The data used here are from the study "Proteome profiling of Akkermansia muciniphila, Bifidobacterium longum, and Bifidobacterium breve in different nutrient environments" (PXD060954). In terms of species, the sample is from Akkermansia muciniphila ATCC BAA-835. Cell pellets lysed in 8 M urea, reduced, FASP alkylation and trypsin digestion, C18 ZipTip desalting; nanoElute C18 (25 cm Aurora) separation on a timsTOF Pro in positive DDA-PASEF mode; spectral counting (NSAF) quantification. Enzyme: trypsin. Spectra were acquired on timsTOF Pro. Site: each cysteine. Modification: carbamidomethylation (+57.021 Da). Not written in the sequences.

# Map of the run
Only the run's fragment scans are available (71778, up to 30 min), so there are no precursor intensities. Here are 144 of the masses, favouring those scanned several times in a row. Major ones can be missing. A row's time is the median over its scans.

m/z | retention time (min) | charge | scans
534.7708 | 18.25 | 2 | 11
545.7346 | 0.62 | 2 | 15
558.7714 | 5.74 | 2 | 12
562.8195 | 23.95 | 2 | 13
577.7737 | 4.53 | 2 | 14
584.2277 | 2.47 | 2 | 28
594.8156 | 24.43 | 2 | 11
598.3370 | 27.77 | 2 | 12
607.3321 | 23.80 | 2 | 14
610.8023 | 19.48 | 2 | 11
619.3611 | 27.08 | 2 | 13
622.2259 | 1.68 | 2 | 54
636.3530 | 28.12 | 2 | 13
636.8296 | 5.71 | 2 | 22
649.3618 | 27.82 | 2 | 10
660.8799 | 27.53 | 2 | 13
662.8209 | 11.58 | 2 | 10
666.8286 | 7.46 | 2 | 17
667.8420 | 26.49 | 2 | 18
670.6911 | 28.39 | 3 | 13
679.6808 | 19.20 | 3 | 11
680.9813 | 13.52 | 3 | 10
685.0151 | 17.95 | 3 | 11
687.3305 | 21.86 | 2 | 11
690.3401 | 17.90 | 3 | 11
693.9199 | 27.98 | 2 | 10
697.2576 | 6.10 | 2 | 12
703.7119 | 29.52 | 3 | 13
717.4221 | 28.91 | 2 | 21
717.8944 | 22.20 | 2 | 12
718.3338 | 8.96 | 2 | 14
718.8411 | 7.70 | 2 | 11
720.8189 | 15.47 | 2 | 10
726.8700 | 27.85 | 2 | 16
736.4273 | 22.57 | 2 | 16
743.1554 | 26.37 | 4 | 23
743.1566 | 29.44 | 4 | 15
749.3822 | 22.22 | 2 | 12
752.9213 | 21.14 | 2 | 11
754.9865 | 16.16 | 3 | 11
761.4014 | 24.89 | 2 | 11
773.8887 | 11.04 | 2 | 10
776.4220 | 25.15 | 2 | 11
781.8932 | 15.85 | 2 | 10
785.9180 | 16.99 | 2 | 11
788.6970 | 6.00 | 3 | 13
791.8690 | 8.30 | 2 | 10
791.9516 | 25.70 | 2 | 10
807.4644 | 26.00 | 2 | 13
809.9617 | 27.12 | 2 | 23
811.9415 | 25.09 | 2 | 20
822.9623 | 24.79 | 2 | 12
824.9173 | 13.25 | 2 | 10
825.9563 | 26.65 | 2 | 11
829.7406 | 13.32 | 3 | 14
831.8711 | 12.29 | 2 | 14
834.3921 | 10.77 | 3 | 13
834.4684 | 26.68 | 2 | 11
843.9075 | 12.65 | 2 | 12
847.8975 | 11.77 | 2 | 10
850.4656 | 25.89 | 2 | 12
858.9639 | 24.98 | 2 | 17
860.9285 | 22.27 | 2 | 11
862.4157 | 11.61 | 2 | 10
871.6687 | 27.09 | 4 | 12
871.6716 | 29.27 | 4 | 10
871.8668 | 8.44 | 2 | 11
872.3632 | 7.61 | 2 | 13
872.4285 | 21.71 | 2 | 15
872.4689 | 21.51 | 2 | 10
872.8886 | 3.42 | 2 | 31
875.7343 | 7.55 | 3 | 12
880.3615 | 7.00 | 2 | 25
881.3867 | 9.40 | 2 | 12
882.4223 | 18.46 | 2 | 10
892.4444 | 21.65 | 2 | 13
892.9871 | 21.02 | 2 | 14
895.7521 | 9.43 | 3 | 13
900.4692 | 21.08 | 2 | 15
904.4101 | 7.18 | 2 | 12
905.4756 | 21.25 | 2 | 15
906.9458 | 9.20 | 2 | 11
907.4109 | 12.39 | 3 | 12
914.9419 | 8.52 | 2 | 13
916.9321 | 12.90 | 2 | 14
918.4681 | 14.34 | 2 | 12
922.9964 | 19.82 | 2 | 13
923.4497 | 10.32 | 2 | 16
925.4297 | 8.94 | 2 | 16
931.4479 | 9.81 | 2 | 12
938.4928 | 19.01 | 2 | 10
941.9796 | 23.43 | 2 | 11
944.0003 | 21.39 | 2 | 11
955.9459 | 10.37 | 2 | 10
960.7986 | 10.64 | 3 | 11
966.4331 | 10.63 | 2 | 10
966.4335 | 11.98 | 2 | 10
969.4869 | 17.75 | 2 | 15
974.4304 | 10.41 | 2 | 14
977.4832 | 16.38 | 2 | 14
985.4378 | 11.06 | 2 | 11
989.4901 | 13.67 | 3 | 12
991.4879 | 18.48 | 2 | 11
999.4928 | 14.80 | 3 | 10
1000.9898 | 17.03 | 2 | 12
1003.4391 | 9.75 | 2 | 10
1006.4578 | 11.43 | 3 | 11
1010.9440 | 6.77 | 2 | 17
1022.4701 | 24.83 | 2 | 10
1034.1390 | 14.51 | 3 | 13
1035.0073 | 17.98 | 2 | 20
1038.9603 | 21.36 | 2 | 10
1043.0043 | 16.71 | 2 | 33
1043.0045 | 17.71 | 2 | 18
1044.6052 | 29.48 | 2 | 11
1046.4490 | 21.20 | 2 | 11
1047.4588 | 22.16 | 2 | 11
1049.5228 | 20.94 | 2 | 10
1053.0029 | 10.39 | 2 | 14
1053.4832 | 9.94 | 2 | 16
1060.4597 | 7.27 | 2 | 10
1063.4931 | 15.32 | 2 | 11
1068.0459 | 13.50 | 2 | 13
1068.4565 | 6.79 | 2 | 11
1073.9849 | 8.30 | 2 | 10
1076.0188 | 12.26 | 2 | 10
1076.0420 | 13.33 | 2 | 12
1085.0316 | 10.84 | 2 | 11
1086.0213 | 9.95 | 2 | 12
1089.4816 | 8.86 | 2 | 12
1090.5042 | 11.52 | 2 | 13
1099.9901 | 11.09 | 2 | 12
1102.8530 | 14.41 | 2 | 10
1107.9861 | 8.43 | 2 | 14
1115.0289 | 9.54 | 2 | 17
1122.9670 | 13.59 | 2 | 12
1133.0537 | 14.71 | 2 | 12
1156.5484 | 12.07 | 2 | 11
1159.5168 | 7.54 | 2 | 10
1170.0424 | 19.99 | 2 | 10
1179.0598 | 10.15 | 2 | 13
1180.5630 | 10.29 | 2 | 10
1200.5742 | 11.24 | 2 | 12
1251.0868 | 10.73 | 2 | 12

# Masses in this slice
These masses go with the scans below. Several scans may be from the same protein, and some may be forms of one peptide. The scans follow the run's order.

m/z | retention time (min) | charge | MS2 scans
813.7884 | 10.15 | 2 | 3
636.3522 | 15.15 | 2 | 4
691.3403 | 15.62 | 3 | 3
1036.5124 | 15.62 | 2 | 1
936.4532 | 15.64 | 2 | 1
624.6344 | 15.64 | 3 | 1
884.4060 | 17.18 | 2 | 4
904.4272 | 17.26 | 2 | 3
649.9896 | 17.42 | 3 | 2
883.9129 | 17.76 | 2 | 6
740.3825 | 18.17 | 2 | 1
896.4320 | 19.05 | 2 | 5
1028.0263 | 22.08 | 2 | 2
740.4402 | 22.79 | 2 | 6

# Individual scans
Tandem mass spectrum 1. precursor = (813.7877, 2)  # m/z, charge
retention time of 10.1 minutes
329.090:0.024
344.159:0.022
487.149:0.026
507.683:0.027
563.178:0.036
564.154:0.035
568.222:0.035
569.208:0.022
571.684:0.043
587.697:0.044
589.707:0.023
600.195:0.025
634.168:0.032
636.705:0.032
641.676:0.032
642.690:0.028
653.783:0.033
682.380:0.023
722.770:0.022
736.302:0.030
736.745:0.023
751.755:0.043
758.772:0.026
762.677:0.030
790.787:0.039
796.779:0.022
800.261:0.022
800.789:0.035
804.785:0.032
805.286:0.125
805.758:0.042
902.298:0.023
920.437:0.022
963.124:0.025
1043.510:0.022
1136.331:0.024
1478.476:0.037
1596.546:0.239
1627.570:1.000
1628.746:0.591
Matched peaks: -
Best candidate: unknown

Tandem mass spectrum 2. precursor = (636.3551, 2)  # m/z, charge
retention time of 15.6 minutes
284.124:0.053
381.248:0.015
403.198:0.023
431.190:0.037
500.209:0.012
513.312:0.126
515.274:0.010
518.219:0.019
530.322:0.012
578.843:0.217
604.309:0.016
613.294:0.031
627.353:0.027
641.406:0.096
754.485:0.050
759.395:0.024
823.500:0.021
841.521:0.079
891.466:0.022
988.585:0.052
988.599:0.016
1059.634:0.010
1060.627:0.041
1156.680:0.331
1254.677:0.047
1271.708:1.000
Matched peaks:
381.248 → b4
627.353 → precursor-18^2
891.466 → y8
Best candidate: IPAVPPVCPPPK (tentative, 60%)
Source protein: Uncharacterized protein (Amuc_0520, B2UNY8), if the peptide is right

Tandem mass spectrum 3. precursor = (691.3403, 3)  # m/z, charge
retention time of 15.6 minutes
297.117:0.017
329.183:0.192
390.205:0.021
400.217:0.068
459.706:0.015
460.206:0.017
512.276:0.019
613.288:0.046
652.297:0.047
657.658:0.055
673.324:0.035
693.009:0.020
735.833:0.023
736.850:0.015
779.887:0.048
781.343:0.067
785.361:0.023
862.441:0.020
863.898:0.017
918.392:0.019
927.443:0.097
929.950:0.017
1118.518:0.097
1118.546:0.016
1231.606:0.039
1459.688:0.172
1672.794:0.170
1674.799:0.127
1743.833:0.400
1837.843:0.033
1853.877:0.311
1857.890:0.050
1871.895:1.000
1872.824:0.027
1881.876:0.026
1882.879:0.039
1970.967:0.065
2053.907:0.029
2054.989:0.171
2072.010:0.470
Matched peaks:
329.183 → b3
390.205 → y3
400.217 → b4
459.706 → y7^2
460.206 → y7^2 isotope
652.297 → y5
657.658 → y17^3
673.324 → y11^2
779.887 → y13^2
781.343 → y6
863.898 → y15-17^2
918.392 → y7
927.443 → y16-18^2
1118.518 → y9
1231.606 → y10
1459.688 → y12
1672.794 → y14
1743.833 → y15
1853.877 → y16-18
1871.895 → y16
1970.967 → y17
2072.010 → precursor
Best candidate: TVQANVNNISLHEFDNTR (firm, 99%)
Source protein: Uncharacterized protein (Amuc_0520, B2UNY8)

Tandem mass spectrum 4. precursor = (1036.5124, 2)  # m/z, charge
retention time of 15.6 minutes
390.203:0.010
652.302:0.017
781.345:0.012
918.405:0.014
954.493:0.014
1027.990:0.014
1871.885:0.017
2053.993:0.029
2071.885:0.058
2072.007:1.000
The same neutral mass as scan 3, in a different charge state and at about the same time. The peaks in common include that scan's y3, y5, y6, y7 and y16.
Matched peaks:
390.203 → y3
652.302 → y5
781.345 → y6
918.405 → y7
954.493 → b9
1027.990 → precursor-17^2
1871.885 → y16
2072.007 → precursor
Best candidate: TVQANVNNISLHEFDNTR (good, 90%)
Source protein: Uncharacterized protein (Amuc_0520, B2UNY8)

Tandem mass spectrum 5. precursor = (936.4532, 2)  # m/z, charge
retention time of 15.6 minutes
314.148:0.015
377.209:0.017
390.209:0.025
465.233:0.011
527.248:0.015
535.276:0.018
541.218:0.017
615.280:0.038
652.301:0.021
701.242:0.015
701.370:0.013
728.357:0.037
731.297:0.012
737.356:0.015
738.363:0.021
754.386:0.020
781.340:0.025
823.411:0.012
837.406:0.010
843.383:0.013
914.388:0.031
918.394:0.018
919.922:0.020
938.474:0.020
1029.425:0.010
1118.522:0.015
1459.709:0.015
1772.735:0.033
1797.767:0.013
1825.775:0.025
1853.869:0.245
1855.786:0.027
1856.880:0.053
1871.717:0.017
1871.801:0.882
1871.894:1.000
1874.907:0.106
Relative to scan 3, this peptide measures about 200.11 Da lighter. The peaks in common include that scan's y3, y5, y6, y7, y9 and y12.
Matched peaks:
314.148 → b3
390.209 → y3
527.248 → b5
652.301 → y5
737.356 → b7-17
754.386 → b7
781.340 → y6
823.411 → b8-18
918.394 → y7
1118.522 → y9
1459.709 → y12
1871.894 → precursor
Best candidate: QANVNNISLHEFDNTR (good, 90%)
Source protein: Uncharacterized protein (Amuc_0520, B2UNY8)

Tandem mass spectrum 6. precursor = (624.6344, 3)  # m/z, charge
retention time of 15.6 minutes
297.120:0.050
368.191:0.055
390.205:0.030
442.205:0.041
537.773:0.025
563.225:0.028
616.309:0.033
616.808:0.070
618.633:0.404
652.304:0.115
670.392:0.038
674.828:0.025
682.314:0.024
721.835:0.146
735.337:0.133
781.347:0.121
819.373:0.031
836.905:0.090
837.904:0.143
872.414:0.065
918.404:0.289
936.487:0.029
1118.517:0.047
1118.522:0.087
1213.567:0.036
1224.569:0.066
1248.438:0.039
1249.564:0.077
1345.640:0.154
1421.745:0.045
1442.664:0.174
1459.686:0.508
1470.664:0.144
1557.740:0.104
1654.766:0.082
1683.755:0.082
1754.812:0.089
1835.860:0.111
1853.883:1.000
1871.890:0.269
Same neutral mass as scan 5, at another charge and at about the same time. The peaks in common include that scan's y3, y5, y6, y7, y9 and y12.
Matched peaks:
297.120 → b3-17
390.205 → y3
442.205 → int(NVNN)
537.773 → b10-17^2
616.309 → y10^2
618.633 → precursor-18^3
652.304 → y5
721.835 → y12-17^2
781.347 → y6
836.905 → y14^2
872.414 → y15^2
918.404 → y7
936.487 → b9-18
1118.522 → y9
1345.640 → y11
1442.664 → y12-17
1459.686 → y12
1871.890 → precursor
Best candidate: QANVNNISLHEFDNTR (firm, 99%)
Source protein: Uncharacterized protein (Amuc_0520, B2UNY8)

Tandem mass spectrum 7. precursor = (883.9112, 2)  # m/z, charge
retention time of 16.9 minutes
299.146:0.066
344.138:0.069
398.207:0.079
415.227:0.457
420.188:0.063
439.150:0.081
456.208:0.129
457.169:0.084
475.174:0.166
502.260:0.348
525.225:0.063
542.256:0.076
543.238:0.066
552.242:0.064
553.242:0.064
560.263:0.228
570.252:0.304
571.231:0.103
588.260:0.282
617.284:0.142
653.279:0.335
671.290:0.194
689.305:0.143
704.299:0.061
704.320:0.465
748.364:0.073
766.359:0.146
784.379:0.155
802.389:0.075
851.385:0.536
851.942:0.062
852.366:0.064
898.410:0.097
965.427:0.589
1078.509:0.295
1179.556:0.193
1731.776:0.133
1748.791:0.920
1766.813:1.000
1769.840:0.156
Matched peaks:
415.227 → y4
457.169 → b5-18
475.174 → b5
502.260 → y5
560.263 → a6
570.252 → b6-18
571.231 → b6-17
588.260 → b6
617.284 → y6
671.290 → b7-18
689.305 → b7
704.320 → y7
784.379 → b8-18
802.389 → b8
851.385 → y8
965.427 → y9
1078.509 → y10
1179.556 → y11
1766.813 → precursor
Best candidate: DGTNSLTLNFSDSPNGK (firm, 99%)
Source protein: Uncharacterized protein (Amuc_0520, B2UNY8)

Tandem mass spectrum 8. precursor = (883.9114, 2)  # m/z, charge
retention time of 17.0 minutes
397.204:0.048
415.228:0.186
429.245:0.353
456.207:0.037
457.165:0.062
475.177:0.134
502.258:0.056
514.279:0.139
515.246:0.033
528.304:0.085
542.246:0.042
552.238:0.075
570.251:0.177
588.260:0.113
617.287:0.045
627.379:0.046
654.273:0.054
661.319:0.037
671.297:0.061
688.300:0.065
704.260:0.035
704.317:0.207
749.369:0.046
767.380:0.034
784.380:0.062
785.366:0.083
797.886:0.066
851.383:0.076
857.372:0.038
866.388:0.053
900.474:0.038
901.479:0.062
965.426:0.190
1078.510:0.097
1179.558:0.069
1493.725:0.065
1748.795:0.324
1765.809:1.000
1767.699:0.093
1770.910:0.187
Same precursor as scan 7 and at about the same time. Recurring here: that scan's y4, y5, y6, y7, y8, y9, y10 and y11.
Matched peaks:
415.228 → y4
457.165 → b5-18
475.177 → b5
502.258 → y5
570.251 → b6-18
588.260 → b6
617.287 → y6
671.297 → b7-18
704.317 → y7
784.380 → b8-18
785.366 → b8-17
797.886 → y15^2
851.383 → y8
965.426 → y9
1078.510 → y10
1179.558 → y11
1493.725 → y14
Best candidate: DGTNSLTLNFSDSPNGK (firm, 99%)
Source protein: Uncharacterized protein (Amuc_0520, B2UNY8)

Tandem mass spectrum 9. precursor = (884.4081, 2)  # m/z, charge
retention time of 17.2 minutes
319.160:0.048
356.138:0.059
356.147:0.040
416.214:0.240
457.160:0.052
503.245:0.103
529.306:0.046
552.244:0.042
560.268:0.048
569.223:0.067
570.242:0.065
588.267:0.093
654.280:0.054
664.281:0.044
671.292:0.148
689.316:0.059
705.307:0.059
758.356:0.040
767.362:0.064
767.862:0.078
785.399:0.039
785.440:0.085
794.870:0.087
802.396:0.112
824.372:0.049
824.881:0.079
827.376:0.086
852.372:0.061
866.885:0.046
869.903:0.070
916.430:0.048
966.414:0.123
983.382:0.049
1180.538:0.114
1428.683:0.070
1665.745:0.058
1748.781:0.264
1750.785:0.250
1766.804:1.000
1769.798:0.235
Against scan 8, the neutral mass is about 0.99 Da heavier. Recurring here: that scan's b6. Moved by the same mass: scan 8's y4 to 416.214, y5 to 503.245, y7 to 705.307, y8 to 852.372, y9 to 966.414.
Matched peaks:
319.160 → y3
416.214 → y4
457.160 → b5-18
503.245 → y5
560.268 → a6
570.242 → b6-18
588.267 → b6
671.292 → b7-18
689.316 → b7
705.307 → y7
802.396 → b8
852.372 → y8
916.430 → b9
966.414 → y9
1180.538 → y11
Best candidate: DGTNSLTLNFSDSPN[+0.9840]GK (good, 85%)
Source protein: Uncharacterized protein (Amuc_0520, B2UNY8)

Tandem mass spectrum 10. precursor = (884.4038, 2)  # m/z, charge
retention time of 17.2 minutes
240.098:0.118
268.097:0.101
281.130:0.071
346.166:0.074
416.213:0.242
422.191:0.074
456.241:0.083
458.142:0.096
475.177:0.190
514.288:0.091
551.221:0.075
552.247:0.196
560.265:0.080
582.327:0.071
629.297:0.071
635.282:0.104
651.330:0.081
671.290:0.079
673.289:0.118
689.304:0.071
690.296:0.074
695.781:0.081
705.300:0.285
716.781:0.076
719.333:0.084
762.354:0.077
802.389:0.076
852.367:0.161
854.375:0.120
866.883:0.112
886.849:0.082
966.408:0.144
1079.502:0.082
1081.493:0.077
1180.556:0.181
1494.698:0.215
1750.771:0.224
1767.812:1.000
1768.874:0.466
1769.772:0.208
Same precursor as scan 9 and at about the same time. The peaks in common include scan 9's b7, b8, y4, y7, y8, y9 and y11.
Matched peaks:
416.213 → y4
458.142 → b5-17
475.177 → b5
671.290 → b7-18
689.304 → b7
705.300 → y7
802.389 → b8
852.367 → y8
966.408 → y9
1079.502 → y10
1180.556 → y11
1494.698 → y14
Best candidate: DGTNSLTLNFSDSPN[+0.9840]GK (good, 95%)
Source protein: Uncharacterized protein (Amuc_0520, B2UNY8)

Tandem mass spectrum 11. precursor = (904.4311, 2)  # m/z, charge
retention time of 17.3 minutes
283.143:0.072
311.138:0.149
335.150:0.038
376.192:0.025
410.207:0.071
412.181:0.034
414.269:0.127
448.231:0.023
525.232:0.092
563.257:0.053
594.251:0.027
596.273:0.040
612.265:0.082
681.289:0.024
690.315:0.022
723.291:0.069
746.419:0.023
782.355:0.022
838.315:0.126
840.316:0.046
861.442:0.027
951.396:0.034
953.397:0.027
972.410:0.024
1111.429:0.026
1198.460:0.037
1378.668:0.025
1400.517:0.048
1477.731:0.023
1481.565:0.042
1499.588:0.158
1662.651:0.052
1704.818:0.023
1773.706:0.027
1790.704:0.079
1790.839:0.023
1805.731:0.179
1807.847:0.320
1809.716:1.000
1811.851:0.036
Matched peaks:
412.181 → b5-18
414.269 → y4
690.315 → b7
746.419 → y7
861.442 → y8
1378.668 → y12
1477.731 → y13
1807.847 → precursor
Best candidate: GDASVLM[+15.9949]EQDGFQPLGK (good, 90%)
Source protein: Uncharacterized protein (Amuc_0520, B2UNY8)
Looks chimeric with: FYVDSSCIDCDLCR (2+), giving b2 311.138, y2 335.150, b3 410.207, y3 448.231, b4 525.232, y4 563.257, b5 612.265, y5 723.291, y6 838.315, y7 951.396, b8 972.410, y8 1111.429, y9 1198.460, y11 1400.517, y12 1499.588, y13 1662.651

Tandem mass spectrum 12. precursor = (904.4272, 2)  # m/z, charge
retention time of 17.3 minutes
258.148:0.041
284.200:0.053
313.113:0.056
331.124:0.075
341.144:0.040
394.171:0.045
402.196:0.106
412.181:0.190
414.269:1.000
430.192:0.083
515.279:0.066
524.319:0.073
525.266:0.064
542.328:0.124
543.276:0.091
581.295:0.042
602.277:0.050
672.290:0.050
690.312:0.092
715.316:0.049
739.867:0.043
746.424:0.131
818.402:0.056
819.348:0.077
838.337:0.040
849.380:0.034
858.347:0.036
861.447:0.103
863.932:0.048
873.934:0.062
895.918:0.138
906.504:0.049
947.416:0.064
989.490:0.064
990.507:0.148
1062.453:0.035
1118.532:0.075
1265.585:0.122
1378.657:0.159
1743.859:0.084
Same precursor as scan 11 and at about the same time. Shared peaks include scan 11's b7, y4, y7, y8 and y12.
Matched peaks:
313.113 → b4-18
331.124 → b4
402.196 → a5
412.181 → b5-18
414.269 → y4
430.192 → b5
515.279 → a6
525.266 → b6-18
542.328 → y5
543.276 → b6
672.290 → b7-18
690.312 → b7
746.424 → y7
818.402 → y15^2
819.348 → b8
861.447 → y8
895.918 → precursor-17^2
947.416 → b9
989.490 → y9
1062.453 → b10
1118.532 → y10
1265.585 → y11
1378.657 → y12
Best candidate: GDASVLM[+15.9949]EQDGFQPLGK (firm, 99%)
Source protein: Uncharacterized protein (Amuc_0520, B2UNY8)

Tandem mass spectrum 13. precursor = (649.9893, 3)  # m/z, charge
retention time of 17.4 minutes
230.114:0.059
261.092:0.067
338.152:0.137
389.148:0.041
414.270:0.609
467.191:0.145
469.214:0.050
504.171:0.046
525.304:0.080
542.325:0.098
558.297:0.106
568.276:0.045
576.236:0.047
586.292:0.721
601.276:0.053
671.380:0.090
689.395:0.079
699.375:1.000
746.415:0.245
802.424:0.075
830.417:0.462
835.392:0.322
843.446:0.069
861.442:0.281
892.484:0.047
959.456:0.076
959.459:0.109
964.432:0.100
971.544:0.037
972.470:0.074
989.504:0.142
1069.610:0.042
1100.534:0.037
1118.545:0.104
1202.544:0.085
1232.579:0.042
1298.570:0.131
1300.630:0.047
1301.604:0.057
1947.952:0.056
Against scan 11, this peptide measures about 140.10 Da heavier. Recurring here: that scan's y4, y7 and y8. Moved by the same mass: that scan's b7 to 830.417 (b8 here).
Matched peaks:
261.092 → int(ME)
389.148 → int(MEQ)
414.270 → y4
469.214 → b5-18
504.171 → int(MEQD)
525.304 → y5-17
542.325 → y5
558.297 → a6
568.276 → b6-18
586.292 → b6
671.380 → a7
689.395 → y6
699.375 → b7
746.415 → y7
802.424 → a8
830.417 → b8
861.442 → y8
959.459 → b9
972.470 → y9-17
989.504 → y9
1100.534 → y10-18
1118.545 → y10
1202.544 → b11
1947.952 → precursor
Best candidate: RGDASVLMEQDGFQPLGK (firm, 99%)
Source protein: Uncharacterized protein (Amuc_0520, B2UNY8)

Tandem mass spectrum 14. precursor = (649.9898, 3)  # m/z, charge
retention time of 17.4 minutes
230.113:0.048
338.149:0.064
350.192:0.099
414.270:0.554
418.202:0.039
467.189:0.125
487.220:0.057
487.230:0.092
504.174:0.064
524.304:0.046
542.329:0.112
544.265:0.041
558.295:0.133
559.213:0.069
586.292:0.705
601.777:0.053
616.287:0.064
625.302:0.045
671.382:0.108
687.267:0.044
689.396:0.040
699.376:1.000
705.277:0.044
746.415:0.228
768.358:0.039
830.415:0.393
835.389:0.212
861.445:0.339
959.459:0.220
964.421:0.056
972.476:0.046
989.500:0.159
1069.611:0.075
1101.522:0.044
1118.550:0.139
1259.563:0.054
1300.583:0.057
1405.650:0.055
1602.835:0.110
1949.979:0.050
The same precursor as scan 13 and at about the same time. Recurring here: that scan's b9, y4, y5, y6, y7, y8, y9 and y10.
Matched peaks:
350.192 → b7^2
414.270 → y4
487.230 → b5
504.174 → int(MEQD)
542.329 → y5
544.265 → b10^2
558.295 → a6
586.292 → b6
601.777 → b11^2
616.287 → y11-18^2
625.302 → y11^2
671.382 → a7
689.396 → y6
699.376 → b7
746.415 → y7
830.415 → b8
861.445 → y8
959.459 → b9
972.476 → y9-17
989.500 → y9
1101.522 → y10-17
1118.550 → y10
1259.563 → b12
Best candidate: RGDASVLMEQDGFQPLGK (firm, 99%)
Source protein: Uncharacterized protein (Amuc_0520, B2UNY8)

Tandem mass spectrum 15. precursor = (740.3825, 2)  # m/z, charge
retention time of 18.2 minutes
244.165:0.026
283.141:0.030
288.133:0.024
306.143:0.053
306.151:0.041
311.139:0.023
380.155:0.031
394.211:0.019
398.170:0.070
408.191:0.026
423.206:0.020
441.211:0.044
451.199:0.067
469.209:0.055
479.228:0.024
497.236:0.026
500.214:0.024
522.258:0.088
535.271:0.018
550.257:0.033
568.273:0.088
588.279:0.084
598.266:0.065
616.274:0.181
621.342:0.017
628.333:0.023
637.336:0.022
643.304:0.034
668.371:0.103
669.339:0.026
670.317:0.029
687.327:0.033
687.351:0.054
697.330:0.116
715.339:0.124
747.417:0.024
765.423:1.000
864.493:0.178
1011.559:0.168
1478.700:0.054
Matched peaks:
244.165 → y2
283.141 → int(YF-28)
288.133 → b3-18
306.143 → b3
311.139 → int(YF)
398.170 → int(FSY)
441.211 → a4
451.199 → b4-18
469.209 → b4
497.236 → int(SYFV)
588.279 → a5
598.266 → b5-18
616.274 → b5
668.371 → y6
687.351 → a6
697.330 → b6-18
715.339 → b6
765.423 → y7
864.493 → y8
1011.559 → y9
Best candidate: AFSYFVPPQAQPK (firm, 99%)
Source protein: Uncharacterized protein (Amuc_0520, B2UNY8)

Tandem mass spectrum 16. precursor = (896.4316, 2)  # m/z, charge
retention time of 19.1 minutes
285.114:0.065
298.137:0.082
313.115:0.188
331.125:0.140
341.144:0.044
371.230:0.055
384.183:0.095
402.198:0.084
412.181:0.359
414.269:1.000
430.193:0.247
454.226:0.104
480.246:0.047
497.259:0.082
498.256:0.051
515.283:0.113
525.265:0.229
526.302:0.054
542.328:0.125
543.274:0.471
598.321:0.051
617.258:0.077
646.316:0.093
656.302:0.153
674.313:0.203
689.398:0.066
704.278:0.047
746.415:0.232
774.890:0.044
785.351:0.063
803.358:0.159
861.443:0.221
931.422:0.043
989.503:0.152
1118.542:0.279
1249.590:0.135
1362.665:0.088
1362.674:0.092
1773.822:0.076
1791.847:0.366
Compared with scan 12, this peptide measures about 15.99 Da lighter. Recurring here: scan 12's b5, b6, y4, y5, y7, y8, y9 and y10. Moved by the same mass: that scan's b7 to 674.313, b8 to 803.358, b9 to 931.422, y11 to 1249.590, y12 to 1362.674.
Matched peaks:
313.115 → b4-18
331.125 → b4
371.230 → int(ASVL)
402.198 → a5
412.181 → b5-18
414.269 → y4
430.193 → b5
515.283 → a6
525.265 → b6-18
542.328 → y5
543.274 → b6
656.302 → b7-18
674.313 → b7
689.398 → y6
746.415 → y7
774.890 → y14^2
785.351 → b8-18
803.358 → b8
861.443 → y8
931.422 → b9
989.503 → y9
1118.542 → y10
1249.590 → y11
1362.674 → y12
1791.847 → precursor
Best candidate: GDASVLMEQDGFQPLGK (firm, 99%)
Source protein: Uncharacterized protein (Amuc_0520, B2UNY8)

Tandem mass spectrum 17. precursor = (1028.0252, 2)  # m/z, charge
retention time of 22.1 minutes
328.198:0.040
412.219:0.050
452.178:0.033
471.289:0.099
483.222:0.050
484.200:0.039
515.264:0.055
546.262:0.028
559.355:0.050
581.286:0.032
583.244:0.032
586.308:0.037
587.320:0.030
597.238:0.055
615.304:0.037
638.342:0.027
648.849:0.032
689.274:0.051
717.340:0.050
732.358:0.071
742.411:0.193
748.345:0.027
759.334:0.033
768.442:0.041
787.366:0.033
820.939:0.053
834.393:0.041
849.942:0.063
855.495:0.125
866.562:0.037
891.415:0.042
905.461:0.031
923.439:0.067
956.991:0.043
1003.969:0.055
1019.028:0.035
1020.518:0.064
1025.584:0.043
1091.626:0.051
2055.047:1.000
Matched peaks: -
Best candidate: unassigned

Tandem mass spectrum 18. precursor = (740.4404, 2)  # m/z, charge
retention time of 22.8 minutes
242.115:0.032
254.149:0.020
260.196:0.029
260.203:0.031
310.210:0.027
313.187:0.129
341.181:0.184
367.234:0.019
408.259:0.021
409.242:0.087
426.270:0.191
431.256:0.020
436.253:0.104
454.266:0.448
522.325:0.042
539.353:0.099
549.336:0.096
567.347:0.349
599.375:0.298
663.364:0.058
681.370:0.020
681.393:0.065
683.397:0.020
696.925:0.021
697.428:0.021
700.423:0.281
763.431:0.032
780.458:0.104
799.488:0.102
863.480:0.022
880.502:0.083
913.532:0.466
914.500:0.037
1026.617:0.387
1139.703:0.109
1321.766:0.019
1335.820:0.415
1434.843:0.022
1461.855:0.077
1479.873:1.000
Matched peaks:
242.115 → b3
254.149 → int(GPV)
260.196 → y2
310.210 → int(PVL)
313.187 → a4
341.181 → b4
367.234 → int(GPVL)
426.270 → a5
436.253 → b5-18
454.266 → b5
539.353 → a6
549.336 → b6-18
567.347 → b6
599.375 → y5
681.393 → b7
683.397 → y6-17
696.925 → y13^2
697.428 → y13^2 isotope
700.423 → y6
763.431 → b8-17
780.458 → b8
799.488 → y7
913.532 → y8
1026.617 → y9
1139.703 → y10
1335.820 → y12
1479.873 → precursor
Best candidate: SGPVLINVTPELLK (firm, 99%)
Source protein: Uncharacterized protein (Amuc_0520, B2UNY8)

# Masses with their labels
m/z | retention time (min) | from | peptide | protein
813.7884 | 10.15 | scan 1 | not assigned | -
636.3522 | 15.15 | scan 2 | IPAVPPVCPPPK (uncertain) | Uncharacterized protein (B2UNY8), if the peptide is right
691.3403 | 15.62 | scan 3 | TVQANVNNISLHEFDNTR | Uncharacterized protein (B2UNY8)
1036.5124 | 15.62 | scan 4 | TVQANVNNISLHEFDNTR | Uncharacterized protein (B2UNY8)
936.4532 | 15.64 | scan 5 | QANVNNISLHEFDNTR | Uncharacterized protein (B2UNY8)
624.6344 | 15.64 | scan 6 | QANVNNISLHEFDNTR | Uncharacterized protein (B2UNY8)
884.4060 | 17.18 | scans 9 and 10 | DGTNSLTLNFSDSPN[+0.9840]GK | Uncharacterized protein (B2UNY8)
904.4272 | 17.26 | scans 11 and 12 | GDASVLM[+15.9949]EQDGFQPLGK | Uncharacterized protein (B2UNY8)
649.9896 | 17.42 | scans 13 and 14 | RGDASVLMEQDGFQPLGK | Uncharacterized protein (B2UNY8)
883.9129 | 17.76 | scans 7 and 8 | DGTNSLTLNFSDSPNGK | Uncharacterized protein (B2UNY8)
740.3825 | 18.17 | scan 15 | AFSYFVPPQAQPK | Uncharacterized protein (B2UNY8)
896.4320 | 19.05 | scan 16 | GDASVLMEQDGFQPLGK | Uncharacterized protein (B2UNY8)
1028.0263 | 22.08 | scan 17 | not assigned | -
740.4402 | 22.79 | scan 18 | SGPVLINVTPELLK | Uncharacterized protein (B2UNY8)

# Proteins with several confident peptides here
- Scans 3, 4, 5, 6, 7, 8, 9, 10, 11, 12, 13, 14, 15, 16 and 18: 7 peptides of Uncharacterized protein (Amuc_0520, B2UNY8). These scans cover residues 161-178, 203-220, 231-247 and 269-295 of its 310 residues. Scan 2 may belong here too.